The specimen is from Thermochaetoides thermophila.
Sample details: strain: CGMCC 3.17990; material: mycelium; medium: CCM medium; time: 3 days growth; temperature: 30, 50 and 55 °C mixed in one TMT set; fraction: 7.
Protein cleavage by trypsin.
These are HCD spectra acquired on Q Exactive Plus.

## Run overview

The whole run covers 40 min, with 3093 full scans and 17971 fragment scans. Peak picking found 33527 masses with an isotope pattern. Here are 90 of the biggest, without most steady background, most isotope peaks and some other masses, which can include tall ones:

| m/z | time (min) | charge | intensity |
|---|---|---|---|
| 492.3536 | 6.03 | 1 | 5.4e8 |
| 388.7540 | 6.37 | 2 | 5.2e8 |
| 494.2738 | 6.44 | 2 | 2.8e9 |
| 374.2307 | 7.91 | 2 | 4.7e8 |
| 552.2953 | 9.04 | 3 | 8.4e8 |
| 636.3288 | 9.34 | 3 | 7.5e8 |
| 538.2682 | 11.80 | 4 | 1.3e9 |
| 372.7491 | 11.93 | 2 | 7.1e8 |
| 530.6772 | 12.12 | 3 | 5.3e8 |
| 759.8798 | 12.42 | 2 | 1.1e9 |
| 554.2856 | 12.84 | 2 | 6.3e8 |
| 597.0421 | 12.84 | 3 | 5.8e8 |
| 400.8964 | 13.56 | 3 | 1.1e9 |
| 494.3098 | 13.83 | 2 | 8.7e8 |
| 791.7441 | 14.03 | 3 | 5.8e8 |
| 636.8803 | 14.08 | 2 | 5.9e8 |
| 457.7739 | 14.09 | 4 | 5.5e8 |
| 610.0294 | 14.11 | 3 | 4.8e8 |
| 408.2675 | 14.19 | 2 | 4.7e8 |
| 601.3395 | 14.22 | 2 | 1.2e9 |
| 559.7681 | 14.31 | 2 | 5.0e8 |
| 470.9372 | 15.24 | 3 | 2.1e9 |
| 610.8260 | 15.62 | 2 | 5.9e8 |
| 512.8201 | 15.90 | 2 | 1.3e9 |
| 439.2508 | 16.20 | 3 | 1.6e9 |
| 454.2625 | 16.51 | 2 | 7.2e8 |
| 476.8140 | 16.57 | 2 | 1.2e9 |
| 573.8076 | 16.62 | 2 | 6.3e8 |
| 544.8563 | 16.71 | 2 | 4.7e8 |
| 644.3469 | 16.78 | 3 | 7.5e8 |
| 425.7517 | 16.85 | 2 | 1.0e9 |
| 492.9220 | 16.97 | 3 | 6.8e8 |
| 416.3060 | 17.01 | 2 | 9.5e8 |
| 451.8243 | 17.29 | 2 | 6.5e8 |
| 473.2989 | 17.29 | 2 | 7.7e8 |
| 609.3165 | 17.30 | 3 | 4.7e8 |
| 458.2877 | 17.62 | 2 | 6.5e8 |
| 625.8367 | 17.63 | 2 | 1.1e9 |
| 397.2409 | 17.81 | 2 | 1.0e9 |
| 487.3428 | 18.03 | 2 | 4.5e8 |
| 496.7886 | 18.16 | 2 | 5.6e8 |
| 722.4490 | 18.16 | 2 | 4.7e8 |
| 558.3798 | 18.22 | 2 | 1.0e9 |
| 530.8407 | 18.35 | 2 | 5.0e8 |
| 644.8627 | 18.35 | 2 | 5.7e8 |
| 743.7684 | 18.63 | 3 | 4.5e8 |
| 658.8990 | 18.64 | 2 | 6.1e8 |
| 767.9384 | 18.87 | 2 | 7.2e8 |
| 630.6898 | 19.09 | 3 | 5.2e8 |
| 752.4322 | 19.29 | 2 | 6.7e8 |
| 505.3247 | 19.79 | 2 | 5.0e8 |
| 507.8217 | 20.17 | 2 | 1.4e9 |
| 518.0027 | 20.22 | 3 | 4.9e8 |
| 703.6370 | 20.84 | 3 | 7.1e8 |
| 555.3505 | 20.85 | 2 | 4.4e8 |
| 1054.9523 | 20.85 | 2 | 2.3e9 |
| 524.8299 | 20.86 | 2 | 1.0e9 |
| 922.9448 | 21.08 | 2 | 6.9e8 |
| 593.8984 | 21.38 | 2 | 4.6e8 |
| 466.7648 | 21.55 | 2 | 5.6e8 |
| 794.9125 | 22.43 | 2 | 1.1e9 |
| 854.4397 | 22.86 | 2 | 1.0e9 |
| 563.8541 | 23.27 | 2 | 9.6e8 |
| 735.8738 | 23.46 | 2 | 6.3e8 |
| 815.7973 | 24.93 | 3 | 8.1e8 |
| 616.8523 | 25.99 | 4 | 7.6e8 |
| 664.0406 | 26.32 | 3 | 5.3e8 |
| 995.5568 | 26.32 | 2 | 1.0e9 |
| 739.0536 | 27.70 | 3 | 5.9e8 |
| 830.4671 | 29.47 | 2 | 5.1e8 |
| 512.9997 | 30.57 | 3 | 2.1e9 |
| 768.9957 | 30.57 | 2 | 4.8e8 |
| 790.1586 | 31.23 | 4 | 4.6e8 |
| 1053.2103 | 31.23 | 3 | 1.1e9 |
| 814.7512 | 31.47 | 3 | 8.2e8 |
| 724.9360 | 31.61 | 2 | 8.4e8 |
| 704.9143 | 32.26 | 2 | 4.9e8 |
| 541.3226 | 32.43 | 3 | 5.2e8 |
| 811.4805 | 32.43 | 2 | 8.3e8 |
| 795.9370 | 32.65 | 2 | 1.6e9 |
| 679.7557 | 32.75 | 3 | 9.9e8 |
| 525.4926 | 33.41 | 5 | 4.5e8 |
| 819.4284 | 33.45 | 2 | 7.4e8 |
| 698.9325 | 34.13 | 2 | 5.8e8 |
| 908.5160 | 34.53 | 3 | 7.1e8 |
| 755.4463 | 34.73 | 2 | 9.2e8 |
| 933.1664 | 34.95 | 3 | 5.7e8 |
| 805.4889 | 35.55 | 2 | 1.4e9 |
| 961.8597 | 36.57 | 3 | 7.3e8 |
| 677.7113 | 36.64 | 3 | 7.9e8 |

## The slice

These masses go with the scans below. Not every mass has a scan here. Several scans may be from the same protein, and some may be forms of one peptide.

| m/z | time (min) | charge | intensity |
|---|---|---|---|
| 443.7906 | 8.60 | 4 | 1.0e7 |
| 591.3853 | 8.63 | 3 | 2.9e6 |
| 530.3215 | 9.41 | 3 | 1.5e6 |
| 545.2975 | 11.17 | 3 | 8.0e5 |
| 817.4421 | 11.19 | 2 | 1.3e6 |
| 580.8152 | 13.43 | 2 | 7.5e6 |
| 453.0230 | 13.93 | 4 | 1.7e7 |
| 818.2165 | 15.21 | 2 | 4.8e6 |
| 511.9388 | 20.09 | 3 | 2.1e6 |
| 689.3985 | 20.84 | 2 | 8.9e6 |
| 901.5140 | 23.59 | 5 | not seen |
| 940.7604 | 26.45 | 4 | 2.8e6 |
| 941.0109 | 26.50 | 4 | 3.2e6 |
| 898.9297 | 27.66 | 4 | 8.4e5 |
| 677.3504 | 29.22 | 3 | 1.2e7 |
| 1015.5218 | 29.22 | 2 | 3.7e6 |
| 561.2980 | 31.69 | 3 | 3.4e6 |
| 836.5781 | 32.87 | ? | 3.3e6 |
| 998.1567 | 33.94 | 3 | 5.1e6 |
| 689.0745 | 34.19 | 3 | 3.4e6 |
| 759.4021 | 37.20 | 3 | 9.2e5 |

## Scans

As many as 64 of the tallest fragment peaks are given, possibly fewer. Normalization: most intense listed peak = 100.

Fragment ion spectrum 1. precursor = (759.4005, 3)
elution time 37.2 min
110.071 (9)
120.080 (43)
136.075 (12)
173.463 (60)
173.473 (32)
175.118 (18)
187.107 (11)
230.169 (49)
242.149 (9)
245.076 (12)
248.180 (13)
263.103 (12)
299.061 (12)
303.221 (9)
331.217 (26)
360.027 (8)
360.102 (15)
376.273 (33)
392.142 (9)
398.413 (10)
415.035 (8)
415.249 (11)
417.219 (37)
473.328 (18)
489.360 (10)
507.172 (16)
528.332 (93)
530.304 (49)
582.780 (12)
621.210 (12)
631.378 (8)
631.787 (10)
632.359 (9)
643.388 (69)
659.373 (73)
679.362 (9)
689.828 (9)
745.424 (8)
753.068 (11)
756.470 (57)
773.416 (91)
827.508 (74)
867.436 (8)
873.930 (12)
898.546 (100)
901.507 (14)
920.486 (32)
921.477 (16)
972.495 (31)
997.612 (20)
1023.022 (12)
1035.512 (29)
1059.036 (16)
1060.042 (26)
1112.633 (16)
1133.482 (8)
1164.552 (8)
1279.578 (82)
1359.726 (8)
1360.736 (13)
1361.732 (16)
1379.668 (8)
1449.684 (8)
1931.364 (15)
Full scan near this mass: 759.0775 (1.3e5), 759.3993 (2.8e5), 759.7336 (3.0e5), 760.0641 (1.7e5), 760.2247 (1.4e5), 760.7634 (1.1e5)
Assigned peaks: 120.080 [imm F]; 175.118 [y1+]; 230.169 [tag ion]; 242.149 [int VAA]; 245.076 [int DE]; 263.103 [int FD]; 360.102 [int DED]; 392.142 [int FDE]; 415.249 [b2+]; 417.219 [y3+]; 507.172 [int FDED]; 528.332 [b3+]; 530.304 [y4+]; 631.378 [a4+]; 643.388 [y5+]; 659.373 [b4+]; 745.424 [a5+]; 756.470 [y6+]; 773.416 [b5+]; 827.508 [y7+]; 898.546 [y8+]; 920.486 [b6+]; 997.612 [y9+]; 1035.512 [b7+]; 1112.633 [y10+]; 1164.552 [b8+]; 1279.578 [b9+]; 1449.684 [b11+]
Top candidate: [TMT6plex]-NALMNFDEDVAAILLNQR (99%)

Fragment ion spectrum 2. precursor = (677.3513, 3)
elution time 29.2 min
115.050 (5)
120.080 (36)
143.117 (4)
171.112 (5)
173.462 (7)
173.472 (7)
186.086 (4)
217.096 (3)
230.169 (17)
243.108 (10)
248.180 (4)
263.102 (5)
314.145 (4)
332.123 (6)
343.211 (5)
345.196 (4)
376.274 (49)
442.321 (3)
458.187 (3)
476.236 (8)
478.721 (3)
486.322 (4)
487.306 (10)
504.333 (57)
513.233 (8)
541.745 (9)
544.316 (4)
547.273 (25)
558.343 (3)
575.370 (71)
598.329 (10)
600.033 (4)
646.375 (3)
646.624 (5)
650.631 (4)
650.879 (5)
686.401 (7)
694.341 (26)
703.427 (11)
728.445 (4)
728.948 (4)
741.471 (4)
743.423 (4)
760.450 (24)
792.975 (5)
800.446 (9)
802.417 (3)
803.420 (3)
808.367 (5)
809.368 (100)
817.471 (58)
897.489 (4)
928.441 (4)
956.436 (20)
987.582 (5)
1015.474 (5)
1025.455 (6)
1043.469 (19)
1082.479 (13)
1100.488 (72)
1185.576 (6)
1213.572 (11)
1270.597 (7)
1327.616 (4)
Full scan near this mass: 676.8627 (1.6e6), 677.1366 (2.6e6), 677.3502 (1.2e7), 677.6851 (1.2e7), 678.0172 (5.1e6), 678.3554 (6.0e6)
Assigned peaks: 115.050 [int GG]; 120.080 [imm F]; 143.117 [int GL-CO]; 171.112 [int GL]; 186.086 [int GQ]; 230.169 [tag ion]; 243.108 [int GGQ]; 263.102 [int FD]; 314.145 [int GGQA]; 345.196 [b1+]; 376.274 [y1+]; 476.236 [b2+]; 486.322 [y2-H2O+]; 487.306 [y2-NH3+]; 504.333 [y2+]; 547.273 [b3+]; 558.343 [y3-NH3+]; 575.370 [y3+]; 686.401 [y4-NH3+]; 694.341 [b4+]; 703.427 [y4+]; 743.423 [y5-NH3+]; 760.450 [y5+]; 800.446 [y6-NH3+]; 809.368 [b5+]; 817.471 [y6+]; 928.441 [a6+]; 956.436 [b6+]; 987.582 [y8+]; 1015.474 [a7+]; 1025.455 [b7-H2O+]; 1043.469 [b7+]; 1082.479 [b8-H2O+]; 1100.488 [b8+]; 1185.576 [a9+]; 1213.572 [b9+]; 1270.597 [b10+]; 1327.616 [b11+]
Top candidate: [TMT6plex]-DMAFDFSGLGGQAQK[TMT6plex] (99%)

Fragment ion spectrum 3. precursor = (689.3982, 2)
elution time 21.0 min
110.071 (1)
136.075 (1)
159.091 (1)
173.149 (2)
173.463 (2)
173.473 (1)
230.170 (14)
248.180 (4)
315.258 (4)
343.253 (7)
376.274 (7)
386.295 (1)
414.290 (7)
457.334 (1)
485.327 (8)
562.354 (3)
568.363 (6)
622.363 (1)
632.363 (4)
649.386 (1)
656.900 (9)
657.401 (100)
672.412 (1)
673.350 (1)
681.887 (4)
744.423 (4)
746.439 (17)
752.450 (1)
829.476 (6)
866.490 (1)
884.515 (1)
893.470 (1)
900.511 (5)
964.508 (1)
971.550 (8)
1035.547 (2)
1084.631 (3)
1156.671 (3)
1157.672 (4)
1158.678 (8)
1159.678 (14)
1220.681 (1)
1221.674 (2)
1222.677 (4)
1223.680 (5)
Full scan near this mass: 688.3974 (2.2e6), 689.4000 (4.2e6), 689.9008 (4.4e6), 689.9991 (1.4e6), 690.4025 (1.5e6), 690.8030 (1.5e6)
Assigned peaks: 159.091 [imm W]; 230.170 [tag ion]; 315.258 [a1+]; 343.253 [b1+]; 376.274 [y1+]; 386.295 [a2+]; 414.290 [b2+]; 457.334 [a3+]; 485.327 [b3+]; 562.354 [y2+]; 568.363 [b4-CH4SO+]; 632.363 [b4+]; 649.386 [y3+]; 657.401 [prec-CH4SO++]; 746.439 [y4+]; 752.450 [b6-CH4SO+]; 829.476 [y5-CH4SO+]; 893.470 [y5+]; 900.511 [y6-CH4SO+]; 964.508 [y6+]; 971.550 [y7-CH4SO+]; 1035.547 [y7+]
Top candidate: [TMT6plex]-LAAM[Oxidation]PSWK[TMT6plex] (99%)

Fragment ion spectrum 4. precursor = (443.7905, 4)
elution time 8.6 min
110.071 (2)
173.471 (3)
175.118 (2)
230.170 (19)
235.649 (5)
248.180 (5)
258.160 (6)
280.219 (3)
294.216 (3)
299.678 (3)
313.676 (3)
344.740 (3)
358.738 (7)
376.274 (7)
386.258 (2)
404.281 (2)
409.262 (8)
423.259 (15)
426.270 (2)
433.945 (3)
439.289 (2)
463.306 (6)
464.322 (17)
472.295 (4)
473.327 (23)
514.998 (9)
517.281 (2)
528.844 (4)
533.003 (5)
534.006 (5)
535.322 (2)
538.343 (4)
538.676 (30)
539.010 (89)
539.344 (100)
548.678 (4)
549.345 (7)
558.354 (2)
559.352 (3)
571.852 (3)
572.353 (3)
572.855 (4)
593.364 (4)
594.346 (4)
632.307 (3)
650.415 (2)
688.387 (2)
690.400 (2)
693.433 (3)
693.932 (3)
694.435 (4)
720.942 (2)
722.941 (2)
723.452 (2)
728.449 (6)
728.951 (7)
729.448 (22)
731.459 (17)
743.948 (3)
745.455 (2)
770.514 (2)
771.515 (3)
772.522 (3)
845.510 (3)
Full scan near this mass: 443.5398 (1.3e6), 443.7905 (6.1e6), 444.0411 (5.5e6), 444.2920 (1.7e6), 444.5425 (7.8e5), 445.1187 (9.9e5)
Assigned peaks: 230.170 [tag ion]; 294.216 [b1++]; 358.738 [b2++]; 376.274 [y1+]; 423.259 [b3++]; 433.945 [b5+++]; 439.289 [prec-H2O++++]; 464.322 [y4++]; 473.327 [y2+]; 528.844 [y5++]; 593.364 [y6++]; 650.415 [b5++]; 845.510 [b3+]
Top candidate: [TMT6plex]-K[TMT6plex]EEPK[TMT6plex]PK[TMT6plex] (99%)

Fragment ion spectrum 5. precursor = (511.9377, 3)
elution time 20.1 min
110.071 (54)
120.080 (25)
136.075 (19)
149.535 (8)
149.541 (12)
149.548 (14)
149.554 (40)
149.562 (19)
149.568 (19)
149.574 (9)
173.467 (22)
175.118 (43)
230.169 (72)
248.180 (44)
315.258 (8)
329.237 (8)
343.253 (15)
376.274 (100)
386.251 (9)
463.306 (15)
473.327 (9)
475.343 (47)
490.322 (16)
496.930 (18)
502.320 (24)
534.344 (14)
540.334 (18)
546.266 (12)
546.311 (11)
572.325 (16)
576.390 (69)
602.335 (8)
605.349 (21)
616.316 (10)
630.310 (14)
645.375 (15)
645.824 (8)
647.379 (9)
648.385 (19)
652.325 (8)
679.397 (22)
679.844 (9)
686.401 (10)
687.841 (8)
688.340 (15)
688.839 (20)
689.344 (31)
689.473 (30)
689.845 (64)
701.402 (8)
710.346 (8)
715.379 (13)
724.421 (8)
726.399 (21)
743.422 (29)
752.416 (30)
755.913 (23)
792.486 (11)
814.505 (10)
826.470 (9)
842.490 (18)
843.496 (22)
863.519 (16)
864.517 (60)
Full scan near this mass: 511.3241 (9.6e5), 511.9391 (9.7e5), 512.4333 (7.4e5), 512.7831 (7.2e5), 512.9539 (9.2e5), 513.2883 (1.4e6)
Assigned peaks: nothing assigned
Top candidate: none found

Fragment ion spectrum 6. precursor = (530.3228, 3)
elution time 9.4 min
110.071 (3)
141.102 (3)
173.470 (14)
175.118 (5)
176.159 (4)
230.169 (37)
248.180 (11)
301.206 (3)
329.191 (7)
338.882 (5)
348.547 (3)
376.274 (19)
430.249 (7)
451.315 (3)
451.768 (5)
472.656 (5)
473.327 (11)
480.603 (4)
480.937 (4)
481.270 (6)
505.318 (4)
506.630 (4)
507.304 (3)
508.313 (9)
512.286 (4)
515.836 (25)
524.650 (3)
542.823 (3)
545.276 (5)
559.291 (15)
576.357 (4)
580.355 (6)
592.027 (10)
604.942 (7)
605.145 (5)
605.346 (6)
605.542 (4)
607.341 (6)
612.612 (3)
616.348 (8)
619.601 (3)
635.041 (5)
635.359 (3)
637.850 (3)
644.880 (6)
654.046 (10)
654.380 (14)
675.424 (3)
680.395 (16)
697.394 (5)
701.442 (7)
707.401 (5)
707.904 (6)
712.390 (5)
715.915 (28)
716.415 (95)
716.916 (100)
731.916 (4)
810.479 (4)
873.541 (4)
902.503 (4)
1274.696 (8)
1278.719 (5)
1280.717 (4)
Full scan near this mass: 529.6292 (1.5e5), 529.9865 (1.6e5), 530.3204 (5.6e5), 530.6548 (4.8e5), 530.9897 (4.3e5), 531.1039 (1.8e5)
Assigned peaks: 230.169 [tag ion]; 301.206 [b1+]; 376.274 [y1+]; 430.249 [b2+]; 505.318 [y2+]; 507.304 [b5++]; 515.836 [y5++]; 524.650 [prec-NH3+++]; 542.823 [b6++]; 559.291 [b3+]; 576.357 [y3+]; 580.355 [y6++]; 607.341 [b7++]; 644.880 [y7++]
Top candidate: [TMT6plex]-AEEPK[TMT6plex]AEK[TMT6plex] (99%)

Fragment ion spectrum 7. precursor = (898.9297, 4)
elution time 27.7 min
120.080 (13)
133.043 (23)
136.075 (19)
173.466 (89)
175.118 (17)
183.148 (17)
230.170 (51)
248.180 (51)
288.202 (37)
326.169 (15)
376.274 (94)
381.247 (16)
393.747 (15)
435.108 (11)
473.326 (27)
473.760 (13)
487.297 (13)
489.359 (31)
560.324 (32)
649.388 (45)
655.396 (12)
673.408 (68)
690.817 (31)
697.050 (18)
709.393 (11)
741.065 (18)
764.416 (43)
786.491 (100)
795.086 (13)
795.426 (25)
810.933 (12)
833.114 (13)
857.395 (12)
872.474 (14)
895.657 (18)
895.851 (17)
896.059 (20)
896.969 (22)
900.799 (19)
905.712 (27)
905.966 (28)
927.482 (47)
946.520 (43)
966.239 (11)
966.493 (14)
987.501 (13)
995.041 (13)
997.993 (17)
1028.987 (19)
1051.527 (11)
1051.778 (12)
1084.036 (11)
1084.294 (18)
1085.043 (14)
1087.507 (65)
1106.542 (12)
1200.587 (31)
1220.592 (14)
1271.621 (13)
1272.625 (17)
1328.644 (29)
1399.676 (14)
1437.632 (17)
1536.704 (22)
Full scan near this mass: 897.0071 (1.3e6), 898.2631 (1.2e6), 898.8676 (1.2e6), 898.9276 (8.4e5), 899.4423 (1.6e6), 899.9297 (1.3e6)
Assigned peaks: 133.043 [imm C(cam)]; 136.075 [imm Y]; 230.170 [tag ion]; 326.169 [int PID]; 376.274 [y1+]; 435.108 [int C[Carbamidomethyl]C[Carbamidomethyl]N]; 489.359 [y2+]; 560.324 [b4+]; 649.388 [y3+]; 655.396 [b5-H2O+]; 673.408 [b5+]; 764.416 [y4+]; 786.491 [b6+]; 857.395 [y14-H2O++]; 927.482 [y5+]; 946.520 [b7+]; 1028.987 [y17++]; 1087.507 [y6+]; 1106.542 [b8+]; 1200.587 [y7+]; 1220.592 [b9+]; 1271.621 [y8+]; 1272.625 [y8+ M+1]; 1328.644 [y9+]; 1399.676 [y10+]; 1437.632 [b11+]; 1536.704 [b12+]
Top candidate: [TMT6plex]-TGATILC[Carbamidomethyl]C[Carbamidomethyl]NC[Carbamidomethyl]GVPIDGTSSAGALC[Carbamidomethyl]YDC[Carbamidomethyl]IK[TMT6plex] (99%)

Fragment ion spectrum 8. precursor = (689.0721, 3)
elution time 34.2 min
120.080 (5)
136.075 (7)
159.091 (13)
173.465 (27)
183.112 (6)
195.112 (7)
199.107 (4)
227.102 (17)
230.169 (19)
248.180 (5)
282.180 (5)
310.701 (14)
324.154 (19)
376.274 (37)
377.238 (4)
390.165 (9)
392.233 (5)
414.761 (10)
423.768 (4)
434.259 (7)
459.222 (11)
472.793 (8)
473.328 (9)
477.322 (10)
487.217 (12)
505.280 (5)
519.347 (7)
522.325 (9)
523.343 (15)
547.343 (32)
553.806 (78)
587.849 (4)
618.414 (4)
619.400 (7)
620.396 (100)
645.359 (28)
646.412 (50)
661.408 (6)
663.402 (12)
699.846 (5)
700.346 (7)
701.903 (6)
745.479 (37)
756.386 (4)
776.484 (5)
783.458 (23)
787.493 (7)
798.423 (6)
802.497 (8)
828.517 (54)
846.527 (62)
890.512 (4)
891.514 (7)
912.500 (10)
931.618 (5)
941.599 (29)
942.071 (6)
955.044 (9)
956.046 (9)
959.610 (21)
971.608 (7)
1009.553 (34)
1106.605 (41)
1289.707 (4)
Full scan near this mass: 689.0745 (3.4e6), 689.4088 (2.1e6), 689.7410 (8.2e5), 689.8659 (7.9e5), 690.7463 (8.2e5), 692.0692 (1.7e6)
Assigned peaks: 120.080 [imm F]; 136.075 [imm Y]; 195.112 [int PP]; 199.107 [int PE-CO]; 227.102 [int PE]; 230.169 [tag ion]; 310.701 [y3++]; 324.154 [int PPE]; 376.274 [y1+]; 377.238 [b1+]; 390.165 [int PEY]; 392.233 [y4++]; 434.259 [b2+]; 487.217 [int PPEY]; 505.280 [y6++]; 519.347 [a3+]; 523.343 [y2+]; 547.343 [b3+]; 553.806 [y7++]; 618.414 [a4+]; 620.396 [y3+]; 646.412 [b4+]; 745.479 [b5+]; 783.458 [y4+]; 828.517 [b6-H2O+]; 846.527 [b6+]; 912.500 [y5+]; 931.618 [a7+]; 941.599 [b7-H2O+]; 959.610 [b7+]; 1009.553 [y6+]; 1106.605 [y7+]
Top candidate: [TMT6plex]-FGIVVTLPPEYPFK[TMT6plex] (99%)

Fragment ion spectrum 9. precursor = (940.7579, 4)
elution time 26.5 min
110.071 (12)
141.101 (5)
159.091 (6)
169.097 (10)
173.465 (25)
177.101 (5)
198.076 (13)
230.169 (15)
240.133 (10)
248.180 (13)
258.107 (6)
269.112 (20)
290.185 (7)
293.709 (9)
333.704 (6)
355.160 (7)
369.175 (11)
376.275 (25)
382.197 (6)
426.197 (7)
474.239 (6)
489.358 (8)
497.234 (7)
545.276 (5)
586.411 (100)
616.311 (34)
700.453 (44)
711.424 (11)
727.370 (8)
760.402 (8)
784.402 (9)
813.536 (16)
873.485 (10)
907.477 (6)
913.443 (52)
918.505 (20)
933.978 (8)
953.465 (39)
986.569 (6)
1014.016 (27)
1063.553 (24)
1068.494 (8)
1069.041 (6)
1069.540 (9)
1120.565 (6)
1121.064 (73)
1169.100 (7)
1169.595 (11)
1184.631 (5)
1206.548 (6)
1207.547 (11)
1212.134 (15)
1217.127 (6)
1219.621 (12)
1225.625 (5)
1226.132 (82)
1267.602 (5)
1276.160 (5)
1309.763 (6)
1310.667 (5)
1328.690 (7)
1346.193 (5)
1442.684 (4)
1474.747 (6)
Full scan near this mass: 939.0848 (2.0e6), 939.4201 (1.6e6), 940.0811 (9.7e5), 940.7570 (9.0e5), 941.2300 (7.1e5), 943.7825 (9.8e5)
Assigned peaks: 141.101 [int AP-CO]; 169.097 [int AP]; 230.169 [tag ion]; 240.133 [int AAP]; 258.107 [int DAA]; 293.709 [y3++]; 355.160 [int DAAP]; 369.175 [int APAE]; 376.275 [y1+]; 426.197 [int PAAEG]; 474.239 [b2+]; 489.358 [y2+]; 497.234 [int PAAEGA]; 545.276 [b3+]; 586.411 [y3+]; 616.311 [b4+]; 700.453 [y4+]; 784.402 [b6+]; 813.536 [y5+]; 913.443 [b7+]; 1014.016 [b16++]; 1063.553 [b17++]; 1121.064 [b18++]; 1169.595 [b19++]; 1217.127 [b20-H2O++]; 1226.132 [b20++]; 1267.602 [b11+]; 1309.763 [y11+]
Top candidate: [TMT6plex]-EDAAPAEPAADSSEVK[TMT6plex]VDPLPAAEGALNPIK[TMT6plex] (99%)

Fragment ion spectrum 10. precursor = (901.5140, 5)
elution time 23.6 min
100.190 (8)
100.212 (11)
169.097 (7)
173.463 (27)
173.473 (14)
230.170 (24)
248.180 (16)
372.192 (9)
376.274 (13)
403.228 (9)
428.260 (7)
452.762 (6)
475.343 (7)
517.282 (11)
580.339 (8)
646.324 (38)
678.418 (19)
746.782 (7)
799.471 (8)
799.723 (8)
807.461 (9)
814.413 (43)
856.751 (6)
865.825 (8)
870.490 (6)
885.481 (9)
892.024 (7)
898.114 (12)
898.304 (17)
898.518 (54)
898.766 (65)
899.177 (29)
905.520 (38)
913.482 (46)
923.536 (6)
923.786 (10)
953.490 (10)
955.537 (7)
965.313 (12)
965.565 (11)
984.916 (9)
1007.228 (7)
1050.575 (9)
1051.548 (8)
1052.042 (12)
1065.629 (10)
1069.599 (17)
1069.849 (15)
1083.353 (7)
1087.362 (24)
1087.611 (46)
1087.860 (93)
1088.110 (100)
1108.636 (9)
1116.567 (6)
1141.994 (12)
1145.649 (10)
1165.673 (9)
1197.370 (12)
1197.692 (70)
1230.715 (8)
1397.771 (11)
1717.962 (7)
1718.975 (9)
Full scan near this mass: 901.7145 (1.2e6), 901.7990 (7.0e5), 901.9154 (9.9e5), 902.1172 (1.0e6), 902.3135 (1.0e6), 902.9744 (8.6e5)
Assigned peaks: 230.170 [tag ion]; 376.274 [y1+]; 475.343 [y2+]; 517.282 [b3+]; 646.324 [b4+]; 678.418 [y8++]; 746.782 [y14+++]; 807.461 [y10++]; 814.413 [b6+]; 865.825 [y17+++]; 885.481 [a7+]; 898.114 [prec-NH3^5]; 905.520 [y12++]; 913.482 [b7+]; 984.916 [y18+++]; 1007.228 [b22+++]; 1065.629 [y20+++]; 1108.636 [y21+++]; 1197.692 [y24+++]; 1230.715 [y25+++]
Top candidate: [TMT6plex]-SAEEPAVPAVEELK[TMT6plex]VEEAK[TMT6plex]PVEEPK[TMT6plex]PAEEVK[TMT6plex] (99%)

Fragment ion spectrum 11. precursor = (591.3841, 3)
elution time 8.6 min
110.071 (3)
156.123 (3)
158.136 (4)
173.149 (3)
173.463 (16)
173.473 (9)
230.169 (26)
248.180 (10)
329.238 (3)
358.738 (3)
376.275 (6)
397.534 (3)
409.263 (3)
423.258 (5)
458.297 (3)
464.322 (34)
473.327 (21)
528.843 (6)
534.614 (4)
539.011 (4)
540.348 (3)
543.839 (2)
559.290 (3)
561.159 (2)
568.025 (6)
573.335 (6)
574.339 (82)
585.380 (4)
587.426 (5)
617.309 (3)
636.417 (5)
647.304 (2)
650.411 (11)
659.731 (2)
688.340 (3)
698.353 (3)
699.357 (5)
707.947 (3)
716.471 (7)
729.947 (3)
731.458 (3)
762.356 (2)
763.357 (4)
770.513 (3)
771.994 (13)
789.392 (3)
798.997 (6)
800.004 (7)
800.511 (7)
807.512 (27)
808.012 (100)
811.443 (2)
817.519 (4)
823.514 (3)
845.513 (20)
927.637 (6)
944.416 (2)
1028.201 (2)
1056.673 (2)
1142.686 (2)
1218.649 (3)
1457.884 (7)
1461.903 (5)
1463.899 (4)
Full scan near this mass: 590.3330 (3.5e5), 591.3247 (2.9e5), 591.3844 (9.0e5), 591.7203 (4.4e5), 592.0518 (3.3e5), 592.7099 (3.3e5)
Same neutral mass as scan 4, in a different charge state and at about the same time. Shared peaks include that scan's b2++, b3+, b3++, b5++, y1+, y2+, y4++ and y5++.
Assigned peaks: 230.169 [tag ion]; 358.738 [b2++]; 376.275 [y1+]; 423.258 [b3++]; 464.322 [y4++]; 473.327 [y2+]; 528.843 [y5++]; 585.380 [prec-H2O+++]; 587.426 [b1+]; 650.411 [b5++]; 716.471 [b2+]; 817.519 [a3+]; 845.513 [b3+]; 927.637 [y4+]; 1056.673 [y5+]
Top candidate: [TMT6plex]-K[TMT6plex]EEPK[TMT6plex]PK[TMT6plex] (98%)

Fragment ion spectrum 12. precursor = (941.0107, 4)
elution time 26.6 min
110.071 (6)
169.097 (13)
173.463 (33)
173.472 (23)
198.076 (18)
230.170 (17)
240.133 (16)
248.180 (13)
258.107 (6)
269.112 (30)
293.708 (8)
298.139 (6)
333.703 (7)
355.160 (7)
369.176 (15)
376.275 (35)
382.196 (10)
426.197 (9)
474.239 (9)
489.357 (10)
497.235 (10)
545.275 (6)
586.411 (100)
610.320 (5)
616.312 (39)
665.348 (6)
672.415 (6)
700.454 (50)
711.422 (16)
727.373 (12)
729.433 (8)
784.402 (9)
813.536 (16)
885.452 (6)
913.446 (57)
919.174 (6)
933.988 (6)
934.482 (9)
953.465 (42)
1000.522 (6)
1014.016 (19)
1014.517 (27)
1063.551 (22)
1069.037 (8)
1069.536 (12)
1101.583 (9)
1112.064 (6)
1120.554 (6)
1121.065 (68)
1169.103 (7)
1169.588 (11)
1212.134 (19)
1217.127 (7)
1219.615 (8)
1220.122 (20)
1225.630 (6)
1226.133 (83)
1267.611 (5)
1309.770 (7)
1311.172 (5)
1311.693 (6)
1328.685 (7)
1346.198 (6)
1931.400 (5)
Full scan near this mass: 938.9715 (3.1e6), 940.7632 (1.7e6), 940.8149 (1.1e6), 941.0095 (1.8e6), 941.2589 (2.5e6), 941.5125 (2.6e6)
Assigned peaks: 169.097 [int AP]; 230.170 [tag ion]; 240.133 [int AAP]; 258.107 [int DAA]; 293.708 [y3++]; 298.139 [int PAE]; 355.160 [int DAAP]; 369.176 [int APAE]; 376.275 [y1+]; 426.197 [int PAAEG]; 474.239 [b2+]; 489.357 [y2+]; 497.235 [int PAAEGA]; 545.275 [b3+]; 586.411 [y3+]; 616.312 [b4+]; 700.454 [y4+]; 784.402 [b6+]; 813.536 [y5+]; 885.452 [a7+]; 913.446 [b7+]; 1014.016 [b16++]; 1014.517 [b16++ M+1]; 1063.551 [b17++]; 1112.064 [b18-H2O++]; 1121.065 [b18++]; 1169.588 [b19++]; 1217.127 [b20-H2O++]; 1226.133 [b20++]; 1309.770 [y11+]
Top candidate: [TMT6plex]-EDAAPAEPAADSSEVK[TMT6plex]VDPLPAAEGALNPIK[TMT6plex] at M+1 (99%)

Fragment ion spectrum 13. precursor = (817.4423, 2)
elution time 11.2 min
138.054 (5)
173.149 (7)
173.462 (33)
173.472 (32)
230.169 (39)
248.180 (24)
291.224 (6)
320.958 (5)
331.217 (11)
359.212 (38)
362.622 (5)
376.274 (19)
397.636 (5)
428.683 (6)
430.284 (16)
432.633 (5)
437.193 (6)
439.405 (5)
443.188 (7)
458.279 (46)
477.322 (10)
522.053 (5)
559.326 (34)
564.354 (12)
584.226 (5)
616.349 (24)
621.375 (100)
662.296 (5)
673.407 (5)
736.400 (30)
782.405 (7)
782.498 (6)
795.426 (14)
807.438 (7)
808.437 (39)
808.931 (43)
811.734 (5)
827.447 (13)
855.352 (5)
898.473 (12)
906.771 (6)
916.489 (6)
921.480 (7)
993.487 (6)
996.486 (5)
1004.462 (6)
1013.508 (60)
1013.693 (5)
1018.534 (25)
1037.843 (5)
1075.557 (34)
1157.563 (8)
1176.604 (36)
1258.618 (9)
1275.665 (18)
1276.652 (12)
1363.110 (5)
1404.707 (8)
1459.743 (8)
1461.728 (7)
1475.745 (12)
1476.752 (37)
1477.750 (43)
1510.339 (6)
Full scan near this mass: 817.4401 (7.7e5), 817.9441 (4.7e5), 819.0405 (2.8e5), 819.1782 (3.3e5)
Assigned peaks: 230.169 [tag ion]; 331.217 [a1+]; 359.212 [b1+]; 376.274 [y1+]; 430.284 [a2+]; 458.279 [b2+]; 477.322 [y2+]; 559.326 [b3+]; 564.354 [y3+]; 616.349 [b4+]; 621.375 [y4+]; 736.400 [y5+]; 807.438 [y6+]; 808.437 [prec-H2O++]; 808.931 [prec-NH3++]; 827.447 [b6+]; 898.473 [b7+]; 921.480 [y7+]; 996.486 [b8-NH3+]; 1013.508 [b8+]; 1018.534 [y8+]; 1075.557 [y9+]; 1157.563 [b10+]; 1176.604 [y10+]; 1258.618 [b11+]; 1275.665 [y11+]
Top candidate: [TMT6plex]-EVTGPNAN[Deamidated]GSTK[TMT6plex] (99%)

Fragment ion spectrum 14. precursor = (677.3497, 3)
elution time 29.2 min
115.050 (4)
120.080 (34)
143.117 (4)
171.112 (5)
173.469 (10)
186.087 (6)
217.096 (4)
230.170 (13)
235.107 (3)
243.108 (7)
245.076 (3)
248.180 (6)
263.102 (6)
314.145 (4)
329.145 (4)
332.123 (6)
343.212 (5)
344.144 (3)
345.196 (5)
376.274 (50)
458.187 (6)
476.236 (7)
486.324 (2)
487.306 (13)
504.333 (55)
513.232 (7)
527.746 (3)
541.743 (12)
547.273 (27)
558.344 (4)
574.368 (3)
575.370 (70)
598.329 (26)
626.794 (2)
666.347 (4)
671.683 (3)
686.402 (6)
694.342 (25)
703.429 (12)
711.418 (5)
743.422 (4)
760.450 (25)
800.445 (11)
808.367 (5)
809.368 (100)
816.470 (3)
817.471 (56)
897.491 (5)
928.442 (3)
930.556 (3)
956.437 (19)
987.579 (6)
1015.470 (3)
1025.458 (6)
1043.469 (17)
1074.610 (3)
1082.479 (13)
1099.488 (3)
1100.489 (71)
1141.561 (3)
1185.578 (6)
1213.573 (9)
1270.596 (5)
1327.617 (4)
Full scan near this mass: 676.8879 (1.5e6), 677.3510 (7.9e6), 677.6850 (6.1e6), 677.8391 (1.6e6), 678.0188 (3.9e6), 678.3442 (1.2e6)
The same precursor as scan 2 and at about the same time. Recurring here: scan 2's b11+, y1+, y2+, y3+, y4+, y5+, y6+ and y8+.
Assigned peaks: 115.050 [int GG]; 120.080 [imm F]; 143.117 [int GL-CO]; 171.112 [int GL]; 186.087 [int GQ]; 217.096 [int FS-H2O]; 230.170 [tag ion]; 235.107 [int FS]; 243.108 [int GGQ]; 263.102 [int FD]; 314.145 [int GGQA]; 345.196 [b1+]; 376.274 [y1+]; 476.236 [b2+]; 486.324 [y2-H2O+]; 487.306 [y2-NH3+]; 504.333 [y2+]; 547.273 [b3+]; 558.344 [y3-NH3+]; 575.370 [y3+]; 666.347 [a4+]; 686.402 [y4-NH3+]; 694.342 [b4+]; 703.429 [y4+]; 743.422 [y5-NH3+]; 760.450 [y5+]; 800.445 [y6-NH3+]; 809.368 [b5+]; 817.471 [y6+]; 928.442 [a6+]; 930.556 [y7+]; 956.437 [b6+]; 987.579 [y8+]; 1015.470 [a7+]; 1025.458 [b7-H2O+]; 1043.469 [b7+]; 1074.610 [y9+]; 1082.479 [b8-H2O+]; 1100.489 [b8+]; 1185.578 [a9+]; 1213.573 [b9+]; 1270.596 [b10+]; 1327.617 [b11+]
Top candidate: [TMT6plex]-DMAFDFSGLGGQAQK[TMT6plex] (99%)

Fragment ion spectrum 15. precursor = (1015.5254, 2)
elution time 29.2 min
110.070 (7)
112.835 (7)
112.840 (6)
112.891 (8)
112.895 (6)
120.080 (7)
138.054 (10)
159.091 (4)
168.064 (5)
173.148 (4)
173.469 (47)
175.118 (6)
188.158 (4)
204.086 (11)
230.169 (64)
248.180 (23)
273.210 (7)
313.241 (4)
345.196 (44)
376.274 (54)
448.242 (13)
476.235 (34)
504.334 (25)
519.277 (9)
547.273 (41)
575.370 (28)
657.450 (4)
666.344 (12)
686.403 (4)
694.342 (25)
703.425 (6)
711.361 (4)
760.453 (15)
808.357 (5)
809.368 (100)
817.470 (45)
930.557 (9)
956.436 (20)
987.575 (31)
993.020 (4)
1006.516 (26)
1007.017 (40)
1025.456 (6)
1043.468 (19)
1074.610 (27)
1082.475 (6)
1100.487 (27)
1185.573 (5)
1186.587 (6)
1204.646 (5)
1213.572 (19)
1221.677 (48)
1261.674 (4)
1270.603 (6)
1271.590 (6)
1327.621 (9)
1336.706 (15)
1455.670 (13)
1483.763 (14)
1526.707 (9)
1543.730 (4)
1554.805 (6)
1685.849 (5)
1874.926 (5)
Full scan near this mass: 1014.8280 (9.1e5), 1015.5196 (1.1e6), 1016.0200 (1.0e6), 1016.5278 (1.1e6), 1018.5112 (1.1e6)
Same neutral mass as scan 2, in a different charge state and at about the same time. Shared peaks include scan 2's b11+, y1+, y2+, y3+, y4+, y5+, y6+ and y8+.
Assigned peaks: 120.080 [imm F]; 230.169 [tag ion]; 345.196 [b1+]; 376.274 [y1+]; 448.242 [a2+]; 476.235 [b2+]; 504.334 [y2+]; 519.277 [a3+]; 547.273 [b3+]; 575.370 [y3+]; 666.344 [a4+]; 686.403 [y4-NH3+]; 694.342 [b4+]; 703.425 [y4+]; 760.453 [y5+]; 809.368 [b5+]; 817.470 [y6+]; 930.557 [y7+]; 956.436 [b6+]; 987.575 [y8+]; 1006.516 [prec-H2O++]; 1007.017 [prec-NH3++]; 1025.456 [b7-H2O+]; 1043.468 [b7+]; 1074.610 [y9+]; 1082.475 [b8-H2O+]; 1100.487 [b8+]; 1185.573 [a9+]; 1186.587 [a9+ M+1]; 1204.646 [y10-NH3+]; 1213.572 [b9+]; 1221.677 [y10+]; 1270.603 [b10+]; 1327.621 [b11+]; 1336.706 [y11+]; 1455.670 [b12+]; 1483.763 [y12+]; 1526.707 [b13+]; 1554.805 [y13+]; 1685.849 [y14+]
Top candidate: [TMT6plex]-DMAFDFSGLGGQAQK[TMT6plex] (99%)

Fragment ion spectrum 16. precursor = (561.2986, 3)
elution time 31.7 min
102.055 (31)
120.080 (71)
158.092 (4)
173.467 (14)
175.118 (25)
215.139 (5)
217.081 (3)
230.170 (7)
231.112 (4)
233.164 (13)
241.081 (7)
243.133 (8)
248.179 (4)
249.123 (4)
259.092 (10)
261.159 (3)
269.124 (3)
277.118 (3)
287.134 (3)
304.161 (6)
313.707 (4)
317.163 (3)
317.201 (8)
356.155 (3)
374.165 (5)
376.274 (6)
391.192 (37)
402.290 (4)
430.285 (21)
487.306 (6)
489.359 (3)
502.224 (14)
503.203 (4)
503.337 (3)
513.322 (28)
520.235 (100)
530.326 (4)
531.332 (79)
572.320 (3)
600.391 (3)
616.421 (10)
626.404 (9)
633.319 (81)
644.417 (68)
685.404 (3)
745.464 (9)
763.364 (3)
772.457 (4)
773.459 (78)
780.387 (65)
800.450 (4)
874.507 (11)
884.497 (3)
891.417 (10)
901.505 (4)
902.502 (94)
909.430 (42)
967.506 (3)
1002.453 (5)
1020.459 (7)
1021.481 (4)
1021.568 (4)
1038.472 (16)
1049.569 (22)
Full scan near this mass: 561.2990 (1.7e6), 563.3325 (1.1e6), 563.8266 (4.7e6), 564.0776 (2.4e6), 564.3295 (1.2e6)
Assigned peaks: 102.055 [imm E]; 120.080 [imm F]; 158.092 [y1-NH3+]; 175.118 [y1+]; 215.139 [int IT]; 217.081 [int ES]; 230.170 [tag ion]; 233.164 [int FI-CO]; 241.081 [int EE-H2O]; 243.133 [int LE]; 249.123 [int EF-CO]; 259.092 [int EE]; 261.159 [int FI]; 277.118 [int EF]; 287.134 [y2-NH3+]; 304.161 [y2+]; 317.163 [y5++]; 317.201 [b1+]; 374.165 [y3-NH3+]; 391.192 [y3+]; 402.290 [a2+]; 430.285 [b2+]; 502.224 [y4-H2O+]; 503.203 [y4-NH3+]; 503.337 [a3+]; 513.322 [b3-H2O+]; 520.235 [y4+]; 531.332 [b3+]; 616.421 [a4+]; 626.404 [b4-H2O+]; 633.319 [y5+]; 644.417 [b4+]; 745.464 [a5+]; 763.364 [y6-NH3+]; 773.459 [b5+]; 780.387 [y6+]; 874.507 [a6+]; 884.497 [b6-H2O+]; 891.417 [y7-H2O+]; 902.502 [b6+]; 909.430 [y7+]; 1020.459 [y8-H2O+]; 1021.568 [a7+]; 1038.472 [y8+]; 1049.569 [b7+]
Top candidate: [TMT6plex]-SITLEEFIESER (99%)

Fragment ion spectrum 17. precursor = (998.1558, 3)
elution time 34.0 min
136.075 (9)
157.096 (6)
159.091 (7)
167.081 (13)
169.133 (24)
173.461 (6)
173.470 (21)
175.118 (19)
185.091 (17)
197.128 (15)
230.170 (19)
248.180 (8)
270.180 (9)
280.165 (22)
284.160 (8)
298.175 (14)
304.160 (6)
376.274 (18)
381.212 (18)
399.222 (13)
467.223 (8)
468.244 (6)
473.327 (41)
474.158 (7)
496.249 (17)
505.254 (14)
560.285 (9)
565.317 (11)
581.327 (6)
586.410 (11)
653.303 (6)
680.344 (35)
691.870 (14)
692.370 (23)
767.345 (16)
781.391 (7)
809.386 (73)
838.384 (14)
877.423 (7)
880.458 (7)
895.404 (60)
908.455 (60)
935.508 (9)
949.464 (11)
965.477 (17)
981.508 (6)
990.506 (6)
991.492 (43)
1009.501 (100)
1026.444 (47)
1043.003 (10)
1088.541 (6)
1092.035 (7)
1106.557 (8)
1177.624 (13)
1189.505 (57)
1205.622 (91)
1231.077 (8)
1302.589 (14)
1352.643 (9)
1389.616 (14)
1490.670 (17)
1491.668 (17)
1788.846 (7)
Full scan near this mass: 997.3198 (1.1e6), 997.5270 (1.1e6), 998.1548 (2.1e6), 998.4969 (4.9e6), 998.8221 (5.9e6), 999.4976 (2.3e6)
Assigned peaks: 136.075 [imm Y]; 157.096 [int PS-CO]; 159.091 [imm W]; 167.081 [int PS-H2O]; 169.133 [int PV-CO]; 175.118 [y1+]; 185.091 [int PS]; 197.128 [int PV]; 230.170 [tag ion]; 280.165 [int VTP-H2O]; 284.160 [int VPS]; 298.175 [int VTP]; 304.160 [y2+]; 381.212 [int PVPS]; 399.222 [int PSIT]; 467.223 [y3+]; 565.317 [b3+]; 653.303 [y4+]; 680.344 [b4+]; 767.345 [y5+]; 781.391 [a5+]; 809.386 [b5+]; 838.384 [y6+]; 880.458 [a6+]; 895.404 [y7+]; 908.455 [b6+]; 981.508 [a7+]; 991.492 [b7-H2O+]; 1009.501 [b7+]; 1026.444 [y8+]; 1043.003 [y18++]; 1088.541 [b8-H2O+]; 1106.557 [b8+]; 1177.624 [a9+]; 1189.505 [y9+]; 1205.622 [b9+]; 1302.589 [y10+]; 1389.616 [y11+]; 1490.670 [y12+]; 1491.668 [y12+ M+1]
Top candidate: [TMT6plex]-TYADEVTPVPSITSLYMGANWYER (99%)

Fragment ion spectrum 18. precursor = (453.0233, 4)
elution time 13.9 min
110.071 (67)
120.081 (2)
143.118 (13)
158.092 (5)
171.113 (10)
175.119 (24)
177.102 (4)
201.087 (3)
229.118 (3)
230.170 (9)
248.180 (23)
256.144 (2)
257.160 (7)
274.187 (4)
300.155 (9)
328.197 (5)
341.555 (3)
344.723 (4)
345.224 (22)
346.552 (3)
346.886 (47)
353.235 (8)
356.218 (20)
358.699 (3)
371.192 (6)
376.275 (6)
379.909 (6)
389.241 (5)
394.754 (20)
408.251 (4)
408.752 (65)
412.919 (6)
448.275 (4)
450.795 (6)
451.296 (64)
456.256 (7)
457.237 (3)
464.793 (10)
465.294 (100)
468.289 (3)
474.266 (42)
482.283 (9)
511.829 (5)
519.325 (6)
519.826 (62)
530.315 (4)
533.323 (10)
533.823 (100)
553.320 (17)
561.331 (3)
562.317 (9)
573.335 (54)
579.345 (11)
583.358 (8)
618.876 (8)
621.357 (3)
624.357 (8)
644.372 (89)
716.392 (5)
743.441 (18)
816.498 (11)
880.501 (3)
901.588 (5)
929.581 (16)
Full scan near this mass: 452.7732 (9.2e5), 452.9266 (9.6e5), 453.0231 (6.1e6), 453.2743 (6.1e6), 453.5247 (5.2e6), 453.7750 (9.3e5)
Assigned peaks: nothing assigned
Top candidate: unassigned

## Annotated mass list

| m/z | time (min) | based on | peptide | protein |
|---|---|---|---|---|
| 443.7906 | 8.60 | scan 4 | [TMT6plex]-K[TMT6plex]EEPK[TMT6plex]PK[TMT6plex] | AMP-activated protein kinase glycogen-binding domain-containing protein (G0S9L1) |
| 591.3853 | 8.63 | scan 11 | [TMT6plex]-K[TMT6plex]EEPK[TMT6plex]PK[TMT6plex] | AMP-activated protein kinase glycogen-binding domain-containing protein (G0S9L1) |
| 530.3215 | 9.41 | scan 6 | [TMT6plex]-AEEPK[TMT6plex]AEK[TMT6plex] | AMP-activated protein kinase glycogen-binding domain-containing protein (G0S9L1) |
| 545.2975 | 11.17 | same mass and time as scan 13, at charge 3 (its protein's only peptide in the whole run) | [TMT6plex]-EVTGPNAN[Deamidated]GSTK[TMT6plex] | LAA1-like C-terminal TPR repeats domain-containing protein (G0S6W2) (rests on one peptide) |
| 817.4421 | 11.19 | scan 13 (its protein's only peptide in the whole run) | [TMT6plex]-EVTGPNAN[Deamidated]GSTK[TMT6plex] | LAA1-like C-terminal TPR repeats domain-containing protein (G0S6W2) (rests on one peptide) |
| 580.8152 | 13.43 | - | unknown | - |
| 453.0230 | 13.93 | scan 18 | unknown | - |
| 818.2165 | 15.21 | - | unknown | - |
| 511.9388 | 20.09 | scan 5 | unknown | - |
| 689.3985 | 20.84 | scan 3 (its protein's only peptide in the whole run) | [TMT6plex]-LAAM[Oxidation]PSWK[TMT6plex] | Amino acid permease/ SLC12A domain-containing protein (G0RZ58) (rests on one peptide) |
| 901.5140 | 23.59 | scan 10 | [TMT6plex]-SAEEPAVPAVEELK[TMT6plex]VEEAK[TMT6plex]PVEEPK[TMT6plex]PAEEVK[TMT6plex] | AMP-activated protein kinase glycogen-binding domain-containing protein (G0S9L1) |
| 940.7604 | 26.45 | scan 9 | [TMT6plex]-EDAAPAEPAADSSEVK[TMT6plex]VDPLPAAEGALNPIK[TMT6plex] | AMP-activated protein kinase glycogen-binding domain-containing protein (G0S9L1) |
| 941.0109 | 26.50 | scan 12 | [TMT6plex]-EDAAPAEPAADSSEVK[TMT6plex]VDPLPAAEGALNPIK[TMT6plex] at M+1 | AMP-activated protein kinase glycogen-binding domain-containing protein (G0S9L1) |
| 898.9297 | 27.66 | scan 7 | [TMT6plex]-TGATILC[Carbamidomethyl]C[Carbamidomethyl]NC[Carbamidomethyl]GVPIDGTSSAGALC[Carbamidomethyl]YDC[Carbamidomethyl]IK[TMT6plex] | NMD3 |
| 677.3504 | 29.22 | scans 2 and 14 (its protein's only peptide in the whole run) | [TMT6plex]-DMAFDFSGLGGQAQK[TMT6plex] | N(6)-L-threonylcarbamoyladenine synthase (G0SEV0) (rests on one peptide) |
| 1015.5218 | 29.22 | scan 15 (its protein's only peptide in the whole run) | [TMT6plex]-DMAFDFSGLGGQAQK[TMT6plex] | N(6)-L-threonylcarbamoyladenine synthase (G0SEV0) (rests on one peptide) |
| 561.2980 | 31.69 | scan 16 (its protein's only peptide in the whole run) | [TMT6plex]-SITLEEFIESER | Putative cytoplasm protein (G0RY70) (rests on one peptide) |
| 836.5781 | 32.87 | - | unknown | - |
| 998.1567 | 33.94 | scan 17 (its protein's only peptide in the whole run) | [TMT6plex]-TYADEVTPVPSITSLYMGANWYER | NADH-ubiquinone oxidoreductase 30.4 kDa subunit-like protein (G0S8U1) (rests on one peptide) |
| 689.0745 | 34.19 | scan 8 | [TMT6plex]-FGIVVTLPPEYPFK[TMT6plex] | Histone transcription regulator 3 homolog (G0S723) |
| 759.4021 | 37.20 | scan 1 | [TMT6plex]-NALMNFDEDVAAILLNQR | Histone transcription regulator 3 homolog (G0S723) |

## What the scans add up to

- Scans 1 and 8: 2 peptides of Histone transcription regulator 3 homolog (CTHT_0035880, G0S723, Chaetomium thermophilum). These scans cover residues 492-509 and 2115-2128 of its 2235 residues.
- Scans 4, 6, 9, 10, 11 and 12: 4 peptides of AMP-activated protein kinase glycogen-binding domain-containing protein (CTHT_0046280, G0S9L1, Chaetomium thermophilum). These scans cover residues 199-205, 249-279, 603-633 and 873-880 of its 972 residues.